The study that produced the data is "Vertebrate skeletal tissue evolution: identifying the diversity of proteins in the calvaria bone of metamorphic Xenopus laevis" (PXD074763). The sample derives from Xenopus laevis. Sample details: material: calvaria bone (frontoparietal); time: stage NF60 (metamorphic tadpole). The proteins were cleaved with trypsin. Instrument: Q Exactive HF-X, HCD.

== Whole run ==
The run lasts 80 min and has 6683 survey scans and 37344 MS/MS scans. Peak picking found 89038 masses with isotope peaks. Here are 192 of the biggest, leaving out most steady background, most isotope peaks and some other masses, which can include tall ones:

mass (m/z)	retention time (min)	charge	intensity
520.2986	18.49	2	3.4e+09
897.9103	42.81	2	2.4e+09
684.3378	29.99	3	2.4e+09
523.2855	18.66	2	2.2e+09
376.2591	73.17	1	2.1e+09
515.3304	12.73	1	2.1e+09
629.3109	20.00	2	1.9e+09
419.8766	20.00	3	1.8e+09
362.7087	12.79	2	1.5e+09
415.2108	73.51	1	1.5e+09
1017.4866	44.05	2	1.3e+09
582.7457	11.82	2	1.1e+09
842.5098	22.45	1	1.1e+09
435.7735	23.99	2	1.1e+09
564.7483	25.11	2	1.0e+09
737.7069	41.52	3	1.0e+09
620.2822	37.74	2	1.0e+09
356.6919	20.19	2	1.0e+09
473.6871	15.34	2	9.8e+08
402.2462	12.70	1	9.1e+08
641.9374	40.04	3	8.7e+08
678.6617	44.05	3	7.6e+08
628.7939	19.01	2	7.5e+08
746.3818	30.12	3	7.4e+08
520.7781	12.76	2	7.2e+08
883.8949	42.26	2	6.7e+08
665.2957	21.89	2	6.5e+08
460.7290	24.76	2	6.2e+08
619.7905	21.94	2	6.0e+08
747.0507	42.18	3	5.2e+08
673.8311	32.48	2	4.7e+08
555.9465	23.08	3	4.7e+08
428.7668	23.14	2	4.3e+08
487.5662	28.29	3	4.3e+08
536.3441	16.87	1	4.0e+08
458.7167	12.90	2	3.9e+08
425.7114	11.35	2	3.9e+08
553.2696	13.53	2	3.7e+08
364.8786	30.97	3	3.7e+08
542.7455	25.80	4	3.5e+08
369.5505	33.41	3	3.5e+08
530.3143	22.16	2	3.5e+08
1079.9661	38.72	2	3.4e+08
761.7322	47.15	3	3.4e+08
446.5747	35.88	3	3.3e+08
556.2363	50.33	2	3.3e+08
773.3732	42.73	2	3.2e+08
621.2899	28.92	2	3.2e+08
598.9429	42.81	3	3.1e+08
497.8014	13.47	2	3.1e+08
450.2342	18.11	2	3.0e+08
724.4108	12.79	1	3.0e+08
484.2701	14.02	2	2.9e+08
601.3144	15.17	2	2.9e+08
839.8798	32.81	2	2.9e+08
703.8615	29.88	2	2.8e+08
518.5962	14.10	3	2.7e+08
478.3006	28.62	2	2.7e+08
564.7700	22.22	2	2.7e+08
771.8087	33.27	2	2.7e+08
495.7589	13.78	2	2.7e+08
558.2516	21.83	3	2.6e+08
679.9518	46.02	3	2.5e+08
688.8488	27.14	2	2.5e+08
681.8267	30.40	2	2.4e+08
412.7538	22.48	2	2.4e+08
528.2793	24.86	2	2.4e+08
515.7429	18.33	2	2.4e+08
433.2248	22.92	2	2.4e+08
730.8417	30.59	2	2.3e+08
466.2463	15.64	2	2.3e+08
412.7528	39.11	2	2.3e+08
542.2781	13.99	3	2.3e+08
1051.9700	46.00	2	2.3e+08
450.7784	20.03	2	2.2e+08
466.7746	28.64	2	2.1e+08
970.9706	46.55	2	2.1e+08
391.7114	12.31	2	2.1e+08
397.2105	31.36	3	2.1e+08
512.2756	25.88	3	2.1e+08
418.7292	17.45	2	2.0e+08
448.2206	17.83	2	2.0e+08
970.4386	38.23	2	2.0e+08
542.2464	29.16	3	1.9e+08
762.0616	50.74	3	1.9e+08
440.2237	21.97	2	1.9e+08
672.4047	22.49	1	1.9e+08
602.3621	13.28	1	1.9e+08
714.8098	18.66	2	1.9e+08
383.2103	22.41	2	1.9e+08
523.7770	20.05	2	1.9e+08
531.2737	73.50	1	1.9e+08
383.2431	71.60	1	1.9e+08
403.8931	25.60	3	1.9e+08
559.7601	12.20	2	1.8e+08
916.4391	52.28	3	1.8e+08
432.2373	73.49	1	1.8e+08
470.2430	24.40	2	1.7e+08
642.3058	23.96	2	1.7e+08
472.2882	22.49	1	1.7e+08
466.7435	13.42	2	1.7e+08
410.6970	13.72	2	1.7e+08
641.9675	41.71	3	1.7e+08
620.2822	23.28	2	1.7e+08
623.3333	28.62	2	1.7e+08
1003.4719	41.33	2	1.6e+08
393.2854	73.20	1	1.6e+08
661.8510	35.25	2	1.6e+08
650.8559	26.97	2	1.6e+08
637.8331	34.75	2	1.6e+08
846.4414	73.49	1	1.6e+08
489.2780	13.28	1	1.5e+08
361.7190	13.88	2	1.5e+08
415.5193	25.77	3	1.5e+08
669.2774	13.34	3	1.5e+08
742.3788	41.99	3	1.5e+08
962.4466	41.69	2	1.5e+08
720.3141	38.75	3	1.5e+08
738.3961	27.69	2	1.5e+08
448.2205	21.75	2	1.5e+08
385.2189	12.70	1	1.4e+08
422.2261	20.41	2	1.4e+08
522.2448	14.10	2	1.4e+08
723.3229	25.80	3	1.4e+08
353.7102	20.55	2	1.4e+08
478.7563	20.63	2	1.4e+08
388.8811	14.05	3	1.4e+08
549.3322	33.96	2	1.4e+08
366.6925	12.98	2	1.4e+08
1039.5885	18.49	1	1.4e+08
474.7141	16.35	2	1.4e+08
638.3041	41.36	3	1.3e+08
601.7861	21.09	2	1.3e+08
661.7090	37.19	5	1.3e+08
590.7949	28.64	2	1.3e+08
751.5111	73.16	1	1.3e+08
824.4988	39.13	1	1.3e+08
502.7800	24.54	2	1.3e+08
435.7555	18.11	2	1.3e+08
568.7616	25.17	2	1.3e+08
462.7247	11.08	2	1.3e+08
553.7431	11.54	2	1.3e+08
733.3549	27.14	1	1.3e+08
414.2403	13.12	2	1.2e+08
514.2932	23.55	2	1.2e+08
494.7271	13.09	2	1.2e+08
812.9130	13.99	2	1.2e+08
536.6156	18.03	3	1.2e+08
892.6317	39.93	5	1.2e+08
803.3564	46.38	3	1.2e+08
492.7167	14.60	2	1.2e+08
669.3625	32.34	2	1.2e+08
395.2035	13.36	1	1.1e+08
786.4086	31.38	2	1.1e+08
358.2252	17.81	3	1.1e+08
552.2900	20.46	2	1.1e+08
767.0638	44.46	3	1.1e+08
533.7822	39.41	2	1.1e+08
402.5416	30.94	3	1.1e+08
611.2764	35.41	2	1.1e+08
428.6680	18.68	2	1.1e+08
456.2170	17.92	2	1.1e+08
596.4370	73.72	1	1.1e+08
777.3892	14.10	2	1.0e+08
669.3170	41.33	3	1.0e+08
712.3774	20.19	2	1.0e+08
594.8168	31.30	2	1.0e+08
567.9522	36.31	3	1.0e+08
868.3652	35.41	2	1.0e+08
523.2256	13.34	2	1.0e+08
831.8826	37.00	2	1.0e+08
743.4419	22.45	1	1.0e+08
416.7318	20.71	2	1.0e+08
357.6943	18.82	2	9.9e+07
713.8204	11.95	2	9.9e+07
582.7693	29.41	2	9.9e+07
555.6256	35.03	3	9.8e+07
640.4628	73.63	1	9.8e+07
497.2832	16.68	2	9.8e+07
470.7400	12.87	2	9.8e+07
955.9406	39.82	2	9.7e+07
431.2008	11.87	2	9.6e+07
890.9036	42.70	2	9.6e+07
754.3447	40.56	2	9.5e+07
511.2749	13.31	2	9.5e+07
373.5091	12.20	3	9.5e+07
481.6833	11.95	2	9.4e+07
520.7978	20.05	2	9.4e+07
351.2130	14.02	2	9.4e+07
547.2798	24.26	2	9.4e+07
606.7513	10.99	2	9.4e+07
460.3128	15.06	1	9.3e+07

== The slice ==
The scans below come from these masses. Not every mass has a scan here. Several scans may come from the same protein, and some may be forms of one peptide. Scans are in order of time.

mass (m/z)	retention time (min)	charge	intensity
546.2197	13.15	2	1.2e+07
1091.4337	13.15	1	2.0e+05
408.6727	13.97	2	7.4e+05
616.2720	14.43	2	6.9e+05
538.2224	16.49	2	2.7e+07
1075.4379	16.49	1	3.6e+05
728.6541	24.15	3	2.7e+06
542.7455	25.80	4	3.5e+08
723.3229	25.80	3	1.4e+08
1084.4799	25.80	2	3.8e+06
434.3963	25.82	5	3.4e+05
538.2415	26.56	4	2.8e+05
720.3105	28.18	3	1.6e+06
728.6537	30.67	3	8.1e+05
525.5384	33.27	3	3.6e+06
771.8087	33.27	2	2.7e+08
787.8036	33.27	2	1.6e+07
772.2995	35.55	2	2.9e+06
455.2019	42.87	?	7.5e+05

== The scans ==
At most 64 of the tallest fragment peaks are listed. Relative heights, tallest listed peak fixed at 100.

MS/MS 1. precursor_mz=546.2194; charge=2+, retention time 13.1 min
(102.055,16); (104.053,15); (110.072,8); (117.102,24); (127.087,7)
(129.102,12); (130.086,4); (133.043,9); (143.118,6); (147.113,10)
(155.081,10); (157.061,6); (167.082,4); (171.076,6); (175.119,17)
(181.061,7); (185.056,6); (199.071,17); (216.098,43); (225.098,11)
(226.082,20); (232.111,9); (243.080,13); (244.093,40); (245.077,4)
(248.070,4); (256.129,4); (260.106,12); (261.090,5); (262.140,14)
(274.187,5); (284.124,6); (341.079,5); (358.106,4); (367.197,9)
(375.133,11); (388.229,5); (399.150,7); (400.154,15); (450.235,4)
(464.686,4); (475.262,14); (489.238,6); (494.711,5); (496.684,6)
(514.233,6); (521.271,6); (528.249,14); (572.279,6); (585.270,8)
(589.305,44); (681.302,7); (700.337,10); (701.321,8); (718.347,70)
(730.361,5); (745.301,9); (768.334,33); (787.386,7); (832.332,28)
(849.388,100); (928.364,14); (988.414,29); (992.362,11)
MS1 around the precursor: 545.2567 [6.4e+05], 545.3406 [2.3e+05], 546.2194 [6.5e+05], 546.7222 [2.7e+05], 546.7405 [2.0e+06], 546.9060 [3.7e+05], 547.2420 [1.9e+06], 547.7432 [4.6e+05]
Candidate: VC(+57.02)SC(+57.02)AM(+15.99)GYK
Confidence: 90%
Annotation:
147.113: y1
367.197: y3
514.233: y4
585.270: y5
745.301: y6
832.332: y7
992.362: y8
496.684: y8²⁺
260.106: b2
129.102: y1-H2O
130.086: y1-NH3
450.235: y4-CH4SO
521.271: y5-CH4SO
681.302: y6-CH4SO
768.334: y7-CH4SO
928.364: y8-CH4SO
464.686: y8-CH4SO²⁺
232.111: a2
104.053: immonium M
133.043: immonium C(cam)
Likely co-fragmented peptide: NEMENSNVR/2 at m/z 546.74, with y1 175.119, b2 244.093, y2 274.187, b3 375.133, y3 388.229, y4 475.262, y5 589.305, y6 718.347, y7 849.388

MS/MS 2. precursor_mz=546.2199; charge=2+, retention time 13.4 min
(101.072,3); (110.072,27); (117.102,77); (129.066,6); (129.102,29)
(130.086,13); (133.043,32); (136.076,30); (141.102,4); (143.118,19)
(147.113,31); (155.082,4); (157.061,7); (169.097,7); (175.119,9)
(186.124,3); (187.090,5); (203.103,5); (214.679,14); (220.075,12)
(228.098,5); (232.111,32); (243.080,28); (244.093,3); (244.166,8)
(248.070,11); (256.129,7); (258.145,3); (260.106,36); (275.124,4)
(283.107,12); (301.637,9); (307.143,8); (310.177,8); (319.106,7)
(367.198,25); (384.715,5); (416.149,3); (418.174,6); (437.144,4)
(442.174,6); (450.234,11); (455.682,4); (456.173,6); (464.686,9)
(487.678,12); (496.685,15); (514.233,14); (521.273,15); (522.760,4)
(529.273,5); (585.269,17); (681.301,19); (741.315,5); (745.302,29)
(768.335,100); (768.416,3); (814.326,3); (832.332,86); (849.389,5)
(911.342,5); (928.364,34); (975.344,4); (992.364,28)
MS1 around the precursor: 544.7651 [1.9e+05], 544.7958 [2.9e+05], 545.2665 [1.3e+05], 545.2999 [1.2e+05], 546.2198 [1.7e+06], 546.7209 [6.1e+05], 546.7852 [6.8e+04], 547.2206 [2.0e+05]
The same precursor as scan 1 and at about the same time. Shared peaks include that scan's y1, y3, y4, y5, y6, y7, y8 and y8²⁺.
Candidate: VC(+57.02)SC(+57.02)AM(+15.99)GYK
Confidence: 99%
Annotation:
147.113: y1
310.177: y2
367.198: y3
514.233: y4
585.269: y5
745.302: y6
832.332: y7
992.364: y8
496.685: y8²⁺
260.106: b2
129.102: y1-H2O
130.086: y1-NH3
450.234: y4-CH4SO
521.273: y5-CH4SO
681.301: y6-CH4SO
768.335: y7-CH4SO
814.326: y7-H2O
928.364: y8-CH4SO
975.344: y8-NH3
464.686: y8-CH4SO²⁺
487.678: y8-H2O²⁺
232.111: a2
319.106: int(SC(+57.02)A)
133.043: immonium C(cam)
136.076: immonium Y

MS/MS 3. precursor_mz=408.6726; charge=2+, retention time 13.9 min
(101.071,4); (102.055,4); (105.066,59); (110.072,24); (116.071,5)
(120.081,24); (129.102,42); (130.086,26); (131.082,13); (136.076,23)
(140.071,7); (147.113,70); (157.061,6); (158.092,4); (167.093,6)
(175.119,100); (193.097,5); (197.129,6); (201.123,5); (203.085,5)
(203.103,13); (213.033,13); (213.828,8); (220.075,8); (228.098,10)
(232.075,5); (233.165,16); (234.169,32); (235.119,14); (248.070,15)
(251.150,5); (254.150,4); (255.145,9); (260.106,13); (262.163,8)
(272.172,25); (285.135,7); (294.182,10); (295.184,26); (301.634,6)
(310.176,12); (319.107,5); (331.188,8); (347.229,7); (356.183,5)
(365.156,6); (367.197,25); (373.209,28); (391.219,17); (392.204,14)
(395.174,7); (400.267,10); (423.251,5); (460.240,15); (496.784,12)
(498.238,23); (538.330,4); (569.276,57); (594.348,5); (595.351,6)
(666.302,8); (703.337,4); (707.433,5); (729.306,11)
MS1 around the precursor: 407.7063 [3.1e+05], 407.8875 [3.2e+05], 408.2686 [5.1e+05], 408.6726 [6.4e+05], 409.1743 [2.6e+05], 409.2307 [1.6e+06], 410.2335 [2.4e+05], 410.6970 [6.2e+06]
Compared with scan 1, this peptide measures about 275.09 Da lighter. Shared peaks include scan 1's y1 and y3. Shifted by that mass: scan 1's y5 to 310.176 (y2 here).
Candidate: SC(+57.02)AMGYK
Confidence: 99%
Annotation:
147.113: y1
310.176: y2
367.197: y3
498.238: y4
569.276: y5
729.306: y6
365.156: y6²⁺
248.070: b2
319.107: b3
129.102: y1-H2O
130.086: y1-NH3
220.075: a2
260.106: int(AMG)
136.076: immonium Y

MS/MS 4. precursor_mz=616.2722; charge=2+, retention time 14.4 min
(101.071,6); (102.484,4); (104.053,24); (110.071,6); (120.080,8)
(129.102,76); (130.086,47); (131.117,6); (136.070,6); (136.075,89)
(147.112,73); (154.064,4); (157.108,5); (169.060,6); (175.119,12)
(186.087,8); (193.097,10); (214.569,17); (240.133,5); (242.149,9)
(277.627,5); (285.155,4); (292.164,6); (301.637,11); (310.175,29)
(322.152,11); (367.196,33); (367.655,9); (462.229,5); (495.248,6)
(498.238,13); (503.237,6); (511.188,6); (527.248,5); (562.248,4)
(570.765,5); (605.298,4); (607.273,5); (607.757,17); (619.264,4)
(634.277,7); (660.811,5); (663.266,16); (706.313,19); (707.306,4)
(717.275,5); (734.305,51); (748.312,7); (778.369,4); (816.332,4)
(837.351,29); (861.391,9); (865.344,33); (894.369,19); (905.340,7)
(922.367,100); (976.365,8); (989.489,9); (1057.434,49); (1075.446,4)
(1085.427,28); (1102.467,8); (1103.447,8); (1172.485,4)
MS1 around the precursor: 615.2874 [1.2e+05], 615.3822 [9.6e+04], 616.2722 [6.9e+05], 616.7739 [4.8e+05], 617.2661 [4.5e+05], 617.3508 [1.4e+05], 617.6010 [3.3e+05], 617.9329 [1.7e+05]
Against scan 3, the neutral mass is about 415.20 Da heavier. The peaks in common include scan 3's y1, y2, y3 and y4. Shifted by that mass: scan 3's b2 to 663.266 (b5 here), b3 to 734.305 (b6 here).
Candidate: RVC(+57.02)SC(+57.02)AMGYK
Confidence: 99%
Annotation:
147.112: y1
310.175: y2
367.196: y3
498.238: y4
816.332: y7
976.365: y8
503.237: b4
663.266: b5
734.305: b6
367.655: b6²⁺
865.344: b7
922.367: b8
1085.427: b9
129.102: y1-H2O
130.086: y1-NH3
292.164: y2-H2O
717.275: b6-NH3
905.340: b8-NH3
706.313: a6
837.351: a7
894.369: a8
1057.434: a9
607.757: precursor-NH3²⁺
104.053: immonium M
136.075: immonium Y

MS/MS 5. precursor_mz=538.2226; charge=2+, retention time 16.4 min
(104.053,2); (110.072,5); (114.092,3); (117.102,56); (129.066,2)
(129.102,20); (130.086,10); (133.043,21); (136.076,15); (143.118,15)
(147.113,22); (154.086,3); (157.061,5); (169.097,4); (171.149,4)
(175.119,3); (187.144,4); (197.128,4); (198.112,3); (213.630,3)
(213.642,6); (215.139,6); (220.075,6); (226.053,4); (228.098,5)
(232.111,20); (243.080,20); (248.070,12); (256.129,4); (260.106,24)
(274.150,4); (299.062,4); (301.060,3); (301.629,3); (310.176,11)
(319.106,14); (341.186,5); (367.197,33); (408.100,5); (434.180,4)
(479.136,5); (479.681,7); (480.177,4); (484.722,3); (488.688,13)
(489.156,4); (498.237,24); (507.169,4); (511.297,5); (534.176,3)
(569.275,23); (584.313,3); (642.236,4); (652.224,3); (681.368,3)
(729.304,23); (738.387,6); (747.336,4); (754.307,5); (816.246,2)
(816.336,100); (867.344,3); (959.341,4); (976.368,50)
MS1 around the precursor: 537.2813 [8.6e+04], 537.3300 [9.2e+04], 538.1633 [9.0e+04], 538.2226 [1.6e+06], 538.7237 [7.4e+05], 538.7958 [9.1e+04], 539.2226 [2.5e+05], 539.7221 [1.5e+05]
Relative to scan 1, the neutral mass is about 15.99 Da lighter. The peaks in common include that scan's b2, y1 and y3. Moved by the same mass: scan 1's y4 to 498.237, y5 to 569.275, y6 to 729.304, y7 to 816.336, y8 to 976.368.
Candidate: VC(+57.02)SC(+57.02)AMGYK
Confidence: 99%
Annotation:
147.113: y1
310.176: y2
367.197: y3
498.237: y4
569.275: y5
729.304: y6
816.336: y7
976.368: y8
488.688: y8²⁺
260.106: b2
507.169: b4
129.102: y1-H2O
130.086: y1-NH3
959.341: y8-NH3
479.681: y8-H2O²⁺
480.177: y8-NH3²⁺
489.156: b4-H2O
232.111: a2
220.075: int(C(+57.02)S-CO)
248.070: int(C(+57.02)S)
319.106: int(SC(+57.02)A)
408.100: int(C(+57.02)SC(+57.02))
479.136: int(C(+57.02)SC(+57.02)A)
104.053: immonium M
133.043: immonium C(cam)
136.076: immonium Y

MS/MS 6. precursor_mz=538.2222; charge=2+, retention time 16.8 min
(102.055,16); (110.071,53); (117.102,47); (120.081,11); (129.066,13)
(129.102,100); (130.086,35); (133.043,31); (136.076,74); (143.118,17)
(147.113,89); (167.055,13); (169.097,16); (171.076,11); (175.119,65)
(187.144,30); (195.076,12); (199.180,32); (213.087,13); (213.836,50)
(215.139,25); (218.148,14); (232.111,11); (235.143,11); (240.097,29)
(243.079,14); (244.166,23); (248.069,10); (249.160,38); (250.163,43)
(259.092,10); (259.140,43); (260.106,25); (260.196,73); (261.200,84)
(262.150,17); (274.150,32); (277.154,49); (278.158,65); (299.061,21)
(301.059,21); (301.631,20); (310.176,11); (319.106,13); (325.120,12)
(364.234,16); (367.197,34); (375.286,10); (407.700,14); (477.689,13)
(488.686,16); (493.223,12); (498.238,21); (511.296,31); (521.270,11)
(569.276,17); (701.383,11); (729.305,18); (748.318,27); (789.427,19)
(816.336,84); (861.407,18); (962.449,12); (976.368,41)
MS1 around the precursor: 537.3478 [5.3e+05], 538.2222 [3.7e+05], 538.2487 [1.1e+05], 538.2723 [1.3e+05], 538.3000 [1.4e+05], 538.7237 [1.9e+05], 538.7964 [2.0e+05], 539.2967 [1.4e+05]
Same precursor as scan 5 and at about the same time. The peaks in common include that scan's y2, y3, y4, y5, y6, y7, y8 and y8²⁺.
Candidate: VC(+57.02)SC(+57.02)AMGYK
Confidence: 99%
Annotation:
147.113: y1
310.176: y2
367.197: y3
498.238: y4
569.276: y5
729.305: y6
816.336: y7
976.368: y8
488.686: y8²⁺
260.106: b2
129.102: y1-H2O
130.086: y1-NH3
232.111: a2
319.106: int(SC(+57.02)A)
133.043: immonium C(cam)
136.076: immonium Y

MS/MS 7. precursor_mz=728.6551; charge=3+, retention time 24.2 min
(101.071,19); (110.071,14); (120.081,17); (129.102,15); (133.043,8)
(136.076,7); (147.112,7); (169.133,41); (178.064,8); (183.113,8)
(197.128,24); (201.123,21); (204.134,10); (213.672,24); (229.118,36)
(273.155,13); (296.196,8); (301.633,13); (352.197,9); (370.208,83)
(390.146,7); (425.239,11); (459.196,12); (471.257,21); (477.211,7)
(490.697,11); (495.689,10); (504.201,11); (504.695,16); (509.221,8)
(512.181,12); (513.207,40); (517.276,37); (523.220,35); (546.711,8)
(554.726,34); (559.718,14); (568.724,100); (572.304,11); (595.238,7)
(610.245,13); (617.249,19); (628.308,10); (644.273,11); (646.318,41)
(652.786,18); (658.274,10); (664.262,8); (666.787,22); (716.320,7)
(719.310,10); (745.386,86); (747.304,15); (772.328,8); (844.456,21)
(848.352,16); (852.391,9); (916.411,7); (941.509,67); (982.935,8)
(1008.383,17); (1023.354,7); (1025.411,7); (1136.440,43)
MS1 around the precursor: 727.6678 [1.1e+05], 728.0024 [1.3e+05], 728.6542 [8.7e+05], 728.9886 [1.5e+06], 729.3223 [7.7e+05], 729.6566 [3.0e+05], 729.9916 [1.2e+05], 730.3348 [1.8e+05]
Candidate: LDEDHHTC(+57.02)QPVVEFP(+15.99)C(+57.02)GK
Confidence: 75%
Annotation:
147.112: y1
204.134: y2
477.211: y4
852.391: y7
229.118: b2
610.245: b5
747.304: b6
848.352: b7
1008.383: b8
504.695: b8²⁺
1136.440: b9
568.724: b9²⁺
617.249: b10²⁺
666.787: b11²⁺
716.320: b12²⁺
129.102: y1-H2O
495.689: b8-H2O²⁺
559.718: b9-H2O²⁺
658.274: b11-NH3²⁺
772.328: b13-NH3²⁺
201.123: a2
719.310: a6
296.196: int(PVV)
390.146: int(TC(+57.02)Q)
425.239: int(PVVE)
572.304: int(PVVEF)
101.071: immonium Q
110.071: immonium H
120.081: immonium F
133.043: immonium C(cam)

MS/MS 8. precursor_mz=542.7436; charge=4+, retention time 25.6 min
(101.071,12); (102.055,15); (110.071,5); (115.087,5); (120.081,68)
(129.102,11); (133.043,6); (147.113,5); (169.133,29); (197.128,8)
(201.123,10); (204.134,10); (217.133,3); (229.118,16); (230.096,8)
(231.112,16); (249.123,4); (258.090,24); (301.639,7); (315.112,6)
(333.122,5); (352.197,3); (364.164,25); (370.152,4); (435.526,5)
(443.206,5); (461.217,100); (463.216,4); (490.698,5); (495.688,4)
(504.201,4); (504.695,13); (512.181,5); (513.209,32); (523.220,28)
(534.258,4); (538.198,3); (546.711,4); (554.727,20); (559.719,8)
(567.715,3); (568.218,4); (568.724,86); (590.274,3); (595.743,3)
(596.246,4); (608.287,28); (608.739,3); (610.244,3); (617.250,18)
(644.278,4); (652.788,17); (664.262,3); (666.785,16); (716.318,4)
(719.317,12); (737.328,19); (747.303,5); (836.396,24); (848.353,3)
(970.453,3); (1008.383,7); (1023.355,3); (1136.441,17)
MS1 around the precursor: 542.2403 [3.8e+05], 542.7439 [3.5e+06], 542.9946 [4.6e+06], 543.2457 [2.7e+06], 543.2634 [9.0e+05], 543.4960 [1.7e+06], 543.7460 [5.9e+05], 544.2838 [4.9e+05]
Candidate: LDEDHHTC(+57.02)QPVVEFPC(+57.02)GK
Confidence: 99%
Annotation:
147.113: y1
204.134: y2
364.164: y3
461.217: y4
231.112: y4²⁺
608.287: y5
737.328: y6
836.396: y7
229.118: b2
610.244: b5
747.303: b6
848.353: b7
1008.383: b8
504.695: b8²⁺
1136.441: b9
568.724: b9²⁺
617.250: b10²⁺
666.785: b11²⁺
716.318: b12²⁺
129.102: y1-H2O
443.206: y4-H2O
719.317: y6-H2O
495.688: b8-H2O²⁺
559.719: b9-H2O²⁺
608.739: b10-NH3²⁺
201.123: a2
169.133: int(PV-CO)
197.128: int(PV)
230.096: int(PC(+57.02)-CO)
258.090: int(PC(+57.02))
315.112: int(PC(+57.02)G)
101.071: immonium Q
102.055: immonium E
110.071: immonium H
120.081: immonium F
133.043: immonium C(cam)

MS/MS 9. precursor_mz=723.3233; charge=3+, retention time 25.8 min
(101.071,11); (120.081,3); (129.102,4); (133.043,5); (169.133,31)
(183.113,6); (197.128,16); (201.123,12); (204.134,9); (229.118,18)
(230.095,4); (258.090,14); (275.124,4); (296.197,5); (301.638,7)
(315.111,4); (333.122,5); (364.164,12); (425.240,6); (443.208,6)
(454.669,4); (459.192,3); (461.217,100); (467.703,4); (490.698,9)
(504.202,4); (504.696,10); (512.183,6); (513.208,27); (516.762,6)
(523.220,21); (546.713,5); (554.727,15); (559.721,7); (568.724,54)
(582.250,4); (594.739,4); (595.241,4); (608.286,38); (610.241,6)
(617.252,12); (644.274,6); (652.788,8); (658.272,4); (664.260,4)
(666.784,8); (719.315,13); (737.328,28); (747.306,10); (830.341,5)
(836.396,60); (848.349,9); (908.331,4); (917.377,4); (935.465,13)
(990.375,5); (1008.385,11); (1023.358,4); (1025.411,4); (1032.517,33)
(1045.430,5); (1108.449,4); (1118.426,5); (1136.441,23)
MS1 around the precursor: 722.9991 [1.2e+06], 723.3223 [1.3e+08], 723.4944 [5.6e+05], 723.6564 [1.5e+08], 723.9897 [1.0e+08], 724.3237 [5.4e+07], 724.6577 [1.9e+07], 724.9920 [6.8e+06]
Same neutral mass as scan 8, at another charge and at about the same time. Recurring here: that scan's b10²⁺, b11²⁺, y2, y3, y4, y5, y6 and y7.
Candidate: LDEDHHTC(+57.02)QPVVEFPC(+57.02)GK
Confidence: 99%
Annotation:
204.134: y2
364.164: y3
461.217: y4
608.286: y5
737.328: y6
836.396: y7
935.465: y8
1032.517: y9
516.762: y9²⁺
229.118: b2
610.241: b5
747.306: b6
848.349: b7
1008.385: b8
504.696: b8²⁺
1136.441: b9
568.724: b9²⁺
617.252: b10²⁺
666.784: b11²⁺
129.102: y1-H2O
443.208: y4-H2O
719.315: y6-H2O
830.341: b7-H2O
990.375: b8-H2O
1118.426: b9-H2O
559.721: b9-H2O²⁺
658.272: b11-NH3²⁺
201.123: a2
582.250: a5
1108.449: a9
169.133: int(PV-CO)
197.128: int(PV)
230.095: int(PC(+57.02)-CO)
258.090: int(PC(+57.02))
275.124: int(HH)
296.197: int(PVV)
315.111: int(PC(+57.02)G)
425.240: int(PVVE)
101.071: immonium Q
120.081: immonium F
133.043: immonium C(cam)

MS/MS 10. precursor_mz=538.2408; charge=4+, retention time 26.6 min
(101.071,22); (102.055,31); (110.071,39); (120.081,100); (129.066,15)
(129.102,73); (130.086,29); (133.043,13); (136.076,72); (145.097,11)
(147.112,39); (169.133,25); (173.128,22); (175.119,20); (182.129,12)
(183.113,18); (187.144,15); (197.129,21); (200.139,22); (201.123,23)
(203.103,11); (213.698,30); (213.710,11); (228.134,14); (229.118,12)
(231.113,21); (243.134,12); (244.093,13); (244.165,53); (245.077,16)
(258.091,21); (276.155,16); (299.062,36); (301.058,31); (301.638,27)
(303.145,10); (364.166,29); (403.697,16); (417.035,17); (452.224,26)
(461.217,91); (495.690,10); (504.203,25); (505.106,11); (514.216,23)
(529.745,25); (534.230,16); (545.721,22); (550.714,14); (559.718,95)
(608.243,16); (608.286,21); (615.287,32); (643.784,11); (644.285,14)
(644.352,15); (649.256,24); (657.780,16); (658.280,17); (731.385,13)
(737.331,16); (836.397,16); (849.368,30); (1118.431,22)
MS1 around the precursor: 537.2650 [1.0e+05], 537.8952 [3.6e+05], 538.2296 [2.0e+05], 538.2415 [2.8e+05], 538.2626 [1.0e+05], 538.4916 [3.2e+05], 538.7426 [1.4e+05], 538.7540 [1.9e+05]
Candidate: LDE(-18.01)DHHTC(+57.02)QPVVEFPC(+57.02)GK
Confidence: 35%
Alternative assignments: LDED(-18.01)HHTC(+57.02)QPVVEFPC(+57.02)GK - 30%; LDEDHHT(-18.01)C(+57.02)QPVVEFPC(+57.02)GK - 20%
Annotation (first sequence):
147.112: y1
364.166: y3
461.217: y4
231.113: y4²⁺
608.286: y5
737.331: y6
836.397: y7
229.118: b2
495.690: b8²⁺
1118.431: b9
559.718: b9²⁺
608.243: b10²⁺
657.780: b11²⁺
129.102: y1-H2O
130.086: y1-NH3
550.714: b9-H2O²⁺
201.123: a2
101.071: immonium Q
102.055: immonium E
110.071: immonium H
120.081: immonium F
133.043: immonium C(cam)
658.280: b11²⁺ 13C

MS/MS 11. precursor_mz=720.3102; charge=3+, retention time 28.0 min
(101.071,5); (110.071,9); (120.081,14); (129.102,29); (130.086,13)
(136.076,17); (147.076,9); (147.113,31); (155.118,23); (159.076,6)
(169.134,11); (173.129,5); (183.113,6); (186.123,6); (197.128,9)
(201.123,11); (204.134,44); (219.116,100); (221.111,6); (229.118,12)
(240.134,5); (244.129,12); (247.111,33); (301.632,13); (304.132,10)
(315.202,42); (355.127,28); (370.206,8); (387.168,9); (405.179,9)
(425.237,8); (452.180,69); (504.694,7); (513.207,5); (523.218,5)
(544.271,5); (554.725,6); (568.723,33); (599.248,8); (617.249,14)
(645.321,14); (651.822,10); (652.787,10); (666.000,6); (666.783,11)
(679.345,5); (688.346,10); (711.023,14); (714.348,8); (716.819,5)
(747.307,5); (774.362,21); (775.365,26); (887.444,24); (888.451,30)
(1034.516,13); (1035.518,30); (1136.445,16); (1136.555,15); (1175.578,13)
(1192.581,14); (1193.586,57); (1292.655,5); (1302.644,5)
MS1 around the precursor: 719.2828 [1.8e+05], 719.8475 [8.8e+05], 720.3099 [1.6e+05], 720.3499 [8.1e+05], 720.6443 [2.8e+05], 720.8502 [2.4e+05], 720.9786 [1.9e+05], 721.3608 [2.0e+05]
Against scan 8, this peptide measures about 9.04 Da lighter. Recurring here: scan 8's b6, b8²⁺, b9, b9²⁺, b10²⁺, b11²⁺, y1 and y2. Shifted by that mass: scan 8's y3 to 355.127, y4 to 452.180, y5 to 599.248.
Candidate: LDEDHHTC(+57.02)QPVVEFPC(+47.98)GK
Confidence: 90%
Annotation:
147.113: y1
204.134: y2
355.127: y3
452.180: y4
599.248: y5
229.118: b2
747.307: b6
504.694: b8²⁺
1136.445: b9
568.723: b9²⁺
617.249: b10²⁺
666.783: b11²⁺
129.102: y1-H2O
130.086: y1-NH3
186.123: y2-H2O
405.179: y7-H2O²⁺
201.123: a2
425.237: int(PVVE)
101.071: immonium Q
110.071: immonium H
120.081: immonium F

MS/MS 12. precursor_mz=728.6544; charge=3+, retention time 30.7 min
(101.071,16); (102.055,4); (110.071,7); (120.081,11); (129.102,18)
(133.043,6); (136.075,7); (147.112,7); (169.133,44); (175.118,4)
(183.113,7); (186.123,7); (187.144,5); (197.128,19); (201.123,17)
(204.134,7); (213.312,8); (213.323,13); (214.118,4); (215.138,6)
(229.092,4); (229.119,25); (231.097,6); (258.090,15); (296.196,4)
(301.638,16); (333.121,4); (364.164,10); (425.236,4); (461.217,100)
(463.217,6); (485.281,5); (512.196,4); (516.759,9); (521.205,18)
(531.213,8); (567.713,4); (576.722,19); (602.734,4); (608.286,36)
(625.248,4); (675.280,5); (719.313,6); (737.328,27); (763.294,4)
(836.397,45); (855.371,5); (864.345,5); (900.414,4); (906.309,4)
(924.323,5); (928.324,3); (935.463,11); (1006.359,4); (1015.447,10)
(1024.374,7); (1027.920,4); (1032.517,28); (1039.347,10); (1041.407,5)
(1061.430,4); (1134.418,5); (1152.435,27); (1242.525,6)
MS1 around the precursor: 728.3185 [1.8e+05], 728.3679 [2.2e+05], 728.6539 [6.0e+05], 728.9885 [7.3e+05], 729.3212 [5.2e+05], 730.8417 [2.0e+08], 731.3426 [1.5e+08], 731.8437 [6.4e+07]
Candidate: LDEDH(+15.99)HTC(+57.02)QPVVEFPC(+57.02)GK
Confidence: 35%
Alternative assignments: LDEDHH(+15.99)TC(+57.02)QPVVEFPC(+57.02)GK - 35%
Annotation (first sequence):
147.112: y1
204.134: y2
364.164: y3
461.217: y4
608.286: y5
737.328: y6
836.397: y7
935.463: y8
1032.517: y9
516.759: y9²⁺
229.119: b2
763.294: b6
864.345: b7
1024.374: b8
1152.435: b9
576.722: b9²⁺
625.248: b10²⁺
129.102: y1-H2O
186.123: y2-H2O
719.313: y6-H2O
1006.359: b8-H2O
1134.418: b9-H2O
567.713: b9-H2O²⁺
201.123: a2
169.133: int(PV-CO)
197.128: int(PV)
258.090: int(PC(+57.02))
296.196: int(PVV)
425.236: int(PVVE)
101.071: immonium Q
102.055: immonium E
110.071: immonium H
120.081: immonium F
133.043: immonium C(cam)

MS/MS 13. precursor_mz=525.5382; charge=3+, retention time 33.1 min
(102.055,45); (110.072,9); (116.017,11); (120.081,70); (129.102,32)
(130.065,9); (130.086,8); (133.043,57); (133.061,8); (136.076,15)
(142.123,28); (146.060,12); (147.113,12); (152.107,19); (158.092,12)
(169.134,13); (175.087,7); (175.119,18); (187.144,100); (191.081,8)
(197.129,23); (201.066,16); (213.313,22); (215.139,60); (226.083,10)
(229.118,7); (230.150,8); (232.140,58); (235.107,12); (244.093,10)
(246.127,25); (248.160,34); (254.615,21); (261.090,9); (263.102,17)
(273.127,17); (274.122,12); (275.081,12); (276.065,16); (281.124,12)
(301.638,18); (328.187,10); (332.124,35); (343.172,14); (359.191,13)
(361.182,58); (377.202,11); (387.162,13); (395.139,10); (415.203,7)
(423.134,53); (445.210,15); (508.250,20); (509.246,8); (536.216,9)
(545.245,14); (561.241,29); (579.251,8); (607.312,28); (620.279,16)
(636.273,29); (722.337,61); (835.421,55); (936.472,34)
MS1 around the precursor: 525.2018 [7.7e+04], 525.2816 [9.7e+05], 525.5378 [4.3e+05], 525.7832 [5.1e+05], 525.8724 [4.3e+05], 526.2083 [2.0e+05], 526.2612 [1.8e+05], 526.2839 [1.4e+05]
Candidate: FDC(+57.02)IC(+57.02)NEGW(+31.99)EGR
Confidence: 90%
Annotation:
175.119: y1
232.140: y2
361.182: y3
579.251: y4
636.273: y5
263.102: b2
423.134: b3
536.216: b4
158.092: y1-NH3
343.172: y3-H2O
561.241: y4-H2O
281.124: y4-H2O²⁺
235.107: a2
395.139: a3
102.055: immonium E
120.081: immonium F
133.043: immonium C(cam)

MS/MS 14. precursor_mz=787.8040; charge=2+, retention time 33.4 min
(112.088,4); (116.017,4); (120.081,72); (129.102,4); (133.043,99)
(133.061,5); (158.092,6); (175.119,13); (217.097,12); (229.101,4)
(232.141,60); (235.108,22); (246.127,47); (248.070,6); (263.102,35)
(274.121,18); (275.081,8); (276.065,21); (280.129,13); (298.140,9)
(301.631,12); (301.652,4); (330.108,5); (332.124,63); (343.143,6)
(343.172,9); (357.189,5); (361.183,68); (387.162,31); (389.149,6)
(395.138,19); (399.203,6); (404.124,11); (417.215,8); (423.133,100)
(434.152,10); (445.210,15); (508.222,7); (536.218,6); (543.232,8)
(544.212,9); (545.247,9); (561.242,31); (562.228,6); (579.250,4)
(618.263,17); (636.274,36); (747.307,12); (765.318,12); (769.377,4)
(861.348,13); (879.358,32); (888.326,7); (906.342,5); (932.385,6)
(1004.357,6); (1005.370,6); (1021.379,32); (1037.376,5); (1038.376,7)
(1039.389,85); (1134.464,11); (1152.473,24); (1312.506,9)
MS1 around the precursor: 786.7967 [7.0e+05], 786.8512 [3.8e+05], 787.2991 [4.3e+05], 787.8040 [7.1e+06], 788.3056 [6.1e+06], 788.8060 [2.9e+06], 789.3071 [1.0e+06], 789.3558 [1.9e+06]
Same neutral mass as scan 13, at another charge and at about the same time. The peaks in common include scan 13's b2, b3, b4, y1, y2, y3, y4 and y5.
Candidate: FDC(+57.02)IC(+57.02)NEGW(+31.99)EGR
Confidence: 90%
Annotation:
175.119: y1
232.141: y2
361.183: y3
579.250: y4
636.274: y5
765.318: y6
879.358: y7
1039.389: y8
1152.473: y9
1312.506: y10
263.102: b2
423.133: b3
536.218: b4
158.092: y1-NH3
343.172: y3-H2O
561.242: y4-H2O
562.228: y4-NH3
618.263: y5-H2O
747.307: y6-H2O
861.348: y7-H2O
1021.379: y8-H2O
1134.464: y9-H2O
235.108: a2
395.138: a3
508.222: a4
246.127: int(C(+57.02)I-CO)
248.070: int(DC(+57.02)-CO)
274.121: int(C(+57.02)I)
275.081: int(C(+57.02)N)
276.065: int(DC(+57.02))
389.149: int(DC(+57.02)I)
404.124: int(C(+57.02)NE)
434.152: int(C(+57.02)IC(+57.02))
112.088: immonium R-NH3
120.081: immonium F
133.043: immonium C(cam)

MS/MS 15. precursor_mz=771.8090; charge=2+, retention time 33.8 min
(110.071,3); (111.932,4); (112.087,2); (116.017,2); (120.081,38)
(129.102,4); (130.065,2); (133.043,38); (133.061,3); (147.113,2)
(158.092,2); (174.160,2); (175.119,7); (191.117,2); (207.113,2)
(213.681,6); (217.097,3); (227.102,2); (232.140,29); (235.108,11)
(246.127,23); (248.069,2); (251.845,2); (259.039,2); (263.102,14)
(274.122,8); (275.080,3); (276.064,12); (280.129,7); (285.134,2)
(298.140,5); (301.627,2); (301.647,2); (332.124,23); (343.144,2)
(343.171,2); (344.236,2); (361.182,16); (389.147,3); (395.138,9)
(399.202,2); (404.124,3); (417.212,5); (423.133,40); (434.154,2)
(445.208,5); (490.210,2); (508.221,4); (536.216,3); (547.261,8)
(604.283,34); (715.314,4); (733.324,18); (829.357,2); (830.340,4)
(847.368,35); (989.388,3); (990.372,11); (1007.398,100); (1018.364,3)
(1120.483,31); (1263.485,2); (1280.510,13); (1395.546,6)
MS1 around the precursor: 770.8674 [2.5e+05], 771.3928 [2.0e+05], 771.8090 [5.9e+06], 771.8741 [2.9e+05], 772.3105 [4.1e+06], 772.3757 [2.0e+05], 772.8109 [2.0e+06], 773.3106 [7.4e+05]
Relative to scan 13, the neutral mass is about 31.99 Da lighter. The peaks in common include that scan's b2, b3, b4, y1, y2 and y3. Moved by the same mass: that scan's y4 to 547.261, y5 to 604.283.
Candidate: FDC(+57.02)IC(+57.02)NEGWEGR
Confidence: 99%
Annotation:
175.119: y1
232.140: y2
361.182: y3
547.261: y4
604.283: y5
733.324: y6
847.368: y7
1007.398: y8
1120.483: y9
1280.510: y10
1395.546: y11
263.102: b2
423.133: b3
536.216: b4
158.092: y1-NH3
343.171: y3-H2O
715.314: y6-H2O
829.357: y7-H2O
830.340: y7-NH3
989.388: y8-H2O
990.372: y8-NH3
1263.485: y10-NH3
235.108: a2
395.138: a3
508.221: a4
246.127: int(C(+57.02)I-CO)
248.069: int(DC(+57.02)-CO)
274.122: int(C(+57.02)I)
275.080: int(C(+57.02)N)
276.064: int(DC(+57.02))
389.147: int(DC(+57.02)I)
404.124: int(C(+57.02)NE)
434.154: int(C(+57.02)IC(+57.02))
112.087: immonium R-NH3
120.081: immonium F
133.043: immonium C(cam)

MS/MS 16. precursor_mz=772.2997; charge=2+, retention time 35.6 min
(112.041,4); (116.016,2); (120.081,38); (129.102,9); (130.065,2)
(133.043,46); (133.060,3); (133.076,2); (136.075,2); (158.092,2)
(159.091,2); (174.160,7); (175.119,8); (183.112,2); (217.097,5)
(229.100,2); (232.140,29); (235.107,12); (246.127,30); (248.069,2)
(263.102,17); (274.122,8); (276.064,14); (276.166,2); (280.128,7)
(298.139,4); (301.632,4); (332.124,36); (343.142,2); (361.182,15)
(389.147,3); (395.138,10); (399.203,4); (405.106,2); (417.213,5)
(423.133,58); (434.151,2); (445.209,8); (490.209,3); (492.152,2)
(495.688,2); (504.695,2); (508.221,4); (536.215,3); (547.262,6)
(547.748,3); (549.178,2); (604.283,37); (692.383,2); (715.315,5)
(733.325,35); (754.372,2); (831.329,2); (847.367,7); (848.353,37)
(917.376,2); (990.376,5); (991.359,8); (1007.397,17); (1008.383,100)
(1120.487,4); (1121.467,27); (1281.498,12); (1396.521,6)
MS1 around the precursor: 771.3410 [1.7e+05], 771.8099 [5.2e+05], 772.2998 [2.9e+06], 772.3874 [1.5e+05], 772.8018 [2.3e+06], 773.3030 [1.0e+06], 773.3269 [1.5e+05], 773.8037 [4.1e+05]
Against scan 15, the neutral mass is about 0.98 Da heavier. The peaks in common include scan 15's b3, b4, y1, y2, y3, y4, y5 and y6. Moved by the same mass: that scan's y7 to 848.353, y8 to 1008.383, y9 to 1121.467, y10 to 1281.498, y11 to 1396.521.
Candidate: FDC(+57.02)IC(+57.02)N(+0.98)EGWEGR
Confidence: 99%
Annotation:
175.119: y1
232.140: y2
361.182: y3
547.262: y4
604.283: y5
733.325: y6
848.353: y7
1008.383: y8
504.695: y8²⁺
1121.467: y9
1281.498: y10
1396.521: y11
263.102: b2
423.133: b3
536.215: b4
158.092: y1-NH3
715.315: y6-H2O
831.329: y7-NH3
990.376: y8-H2O
991.359: y8-NH3
495.688: y8-H2O²⁺
235.107: a2
395.138: a3
508.221: a4
246.127: int(C(+57.02)I-CO)
248.069: int(DC(+57.02)-CO)
274.122: int(C(+57.02)I)
276.064: int(DC(+57.02))
389.147: int(DC(+57.02)I)
405.106: int(C(+57.02)N(+0.98)E)
434.151: int(C(+57.02)IC(+57.02))
549.178: int(DC(+57.02)IC(+57.02))
120.081: immonium F
133.043: immonium C(cam)
159.091: immonium W

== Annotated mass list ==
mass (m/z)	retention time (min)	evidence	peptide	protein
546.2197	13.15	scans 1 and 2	VC(+57.02)SC(+57.02)AM(+15.99)GYK	Vitamin K-dependent protein C (A0A974HI22)
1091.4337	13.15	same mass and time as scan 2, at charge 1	VC(+57.02)SC(+57.02)AM(+15.99)GYK	Vitamin K-dependent protein C (A0A974HI22)
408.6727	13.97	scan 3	SC(+57.02)AMGYK	Vitamin K-dependent protein C (A0A974HI22)
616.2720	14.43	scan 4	RVC(+57.02)SC(+57.02)AMGYK	Vitamin K-dependent protein C (A0A974HI22)
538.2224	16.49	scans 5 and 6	VC(+57.02)SC(+57.02)AMGYK	Vitamin K-dependent protein C (A0A974HI22)
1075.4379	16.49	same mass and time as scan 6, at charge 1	VC(+57.02)SC(+57.02)AMGYK	Vitamin K-dependent protein C (A0A974HI22)
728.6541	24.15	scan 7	LDEDHHTC(+57.02)QPVVEFP(+15.99)C(+57.02)GK (uncertain)	Vitamin K-dependent protein C (A0A974HI22), if the peptide is right
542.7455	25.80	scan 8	LDEDHHTC(+57.02)QPVVEFPC(+57.02)GK	Vitamin K-dependent protein C (A0A974HI22)
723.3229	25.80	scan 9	LDEDHHTC(+57.02)QPVVEFPC(+57.02)GK	Vitamin K-dependent protein C (A0A974HI22)
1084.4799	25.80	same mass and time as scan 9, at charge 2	LDEDHHTC(+57.02)QPVVEFPC(+57.02)GK	Vitamin K-dependent protein C (A0A974HI22)
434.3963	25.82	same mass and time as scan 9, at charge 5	LDEDHHTC(+57.02)QPVVEFPC(+57.02)GK	Vitamin K-dependent protein C (A0A974HI22)
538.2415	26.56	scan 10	LDE(-18.01)DHHTC(+57.02)QPVVEFPC(+57.02)GK (site uncertain)	Vitamin K-dependent protein C (A0A974HI22)
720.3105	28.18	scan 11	LDEDHHTC(+57.02)QPVVEFPC(+47.98)GK	Vitamin K-dependent protein C (A0A974HI22)
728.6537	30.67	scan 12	LDEDH(+15.99)HTC(+57.02)QPVVEFPC(+57.02)GK (only a guess)	Vitamin K-dependent protein C (A0A974HI22), if the peptide is right
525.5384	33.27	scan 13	FDC(+57.02)IC(+57.02)NEGW(+31.99)EGR	Vitamin K-dependent protein C (A0A974HI22)
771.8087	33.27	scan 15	FDC(+57.02)IC(+57.02)NEGWEGR	Vitamin K-dependent protein C (A0A974HI22)
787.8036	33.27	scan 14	FDC(+57.02)IC(+57.02)NEGW(+31.99)EGR	Vitamin K-dependent protein C (A0A974HI22)
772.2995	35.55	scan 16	FDC(+57.02)IC(+57.02)N(+0.98)EGWEGR	Vitamin K-dependent protein C (A0A974HI22)
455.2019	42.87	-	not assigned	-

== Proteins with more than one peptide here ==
- Scans 1, 2, 3, 4, 5, 6, 8, 9, 10, 11, 13, 14, 15 and 16: 5 peptides of Vitamin K-dependent protein C (XELAEV_18029874mg, A0A974HI22). These scans cover residues 115-126 and 157-184 of its 455 residues. Scans 7 and 12 may belong here too.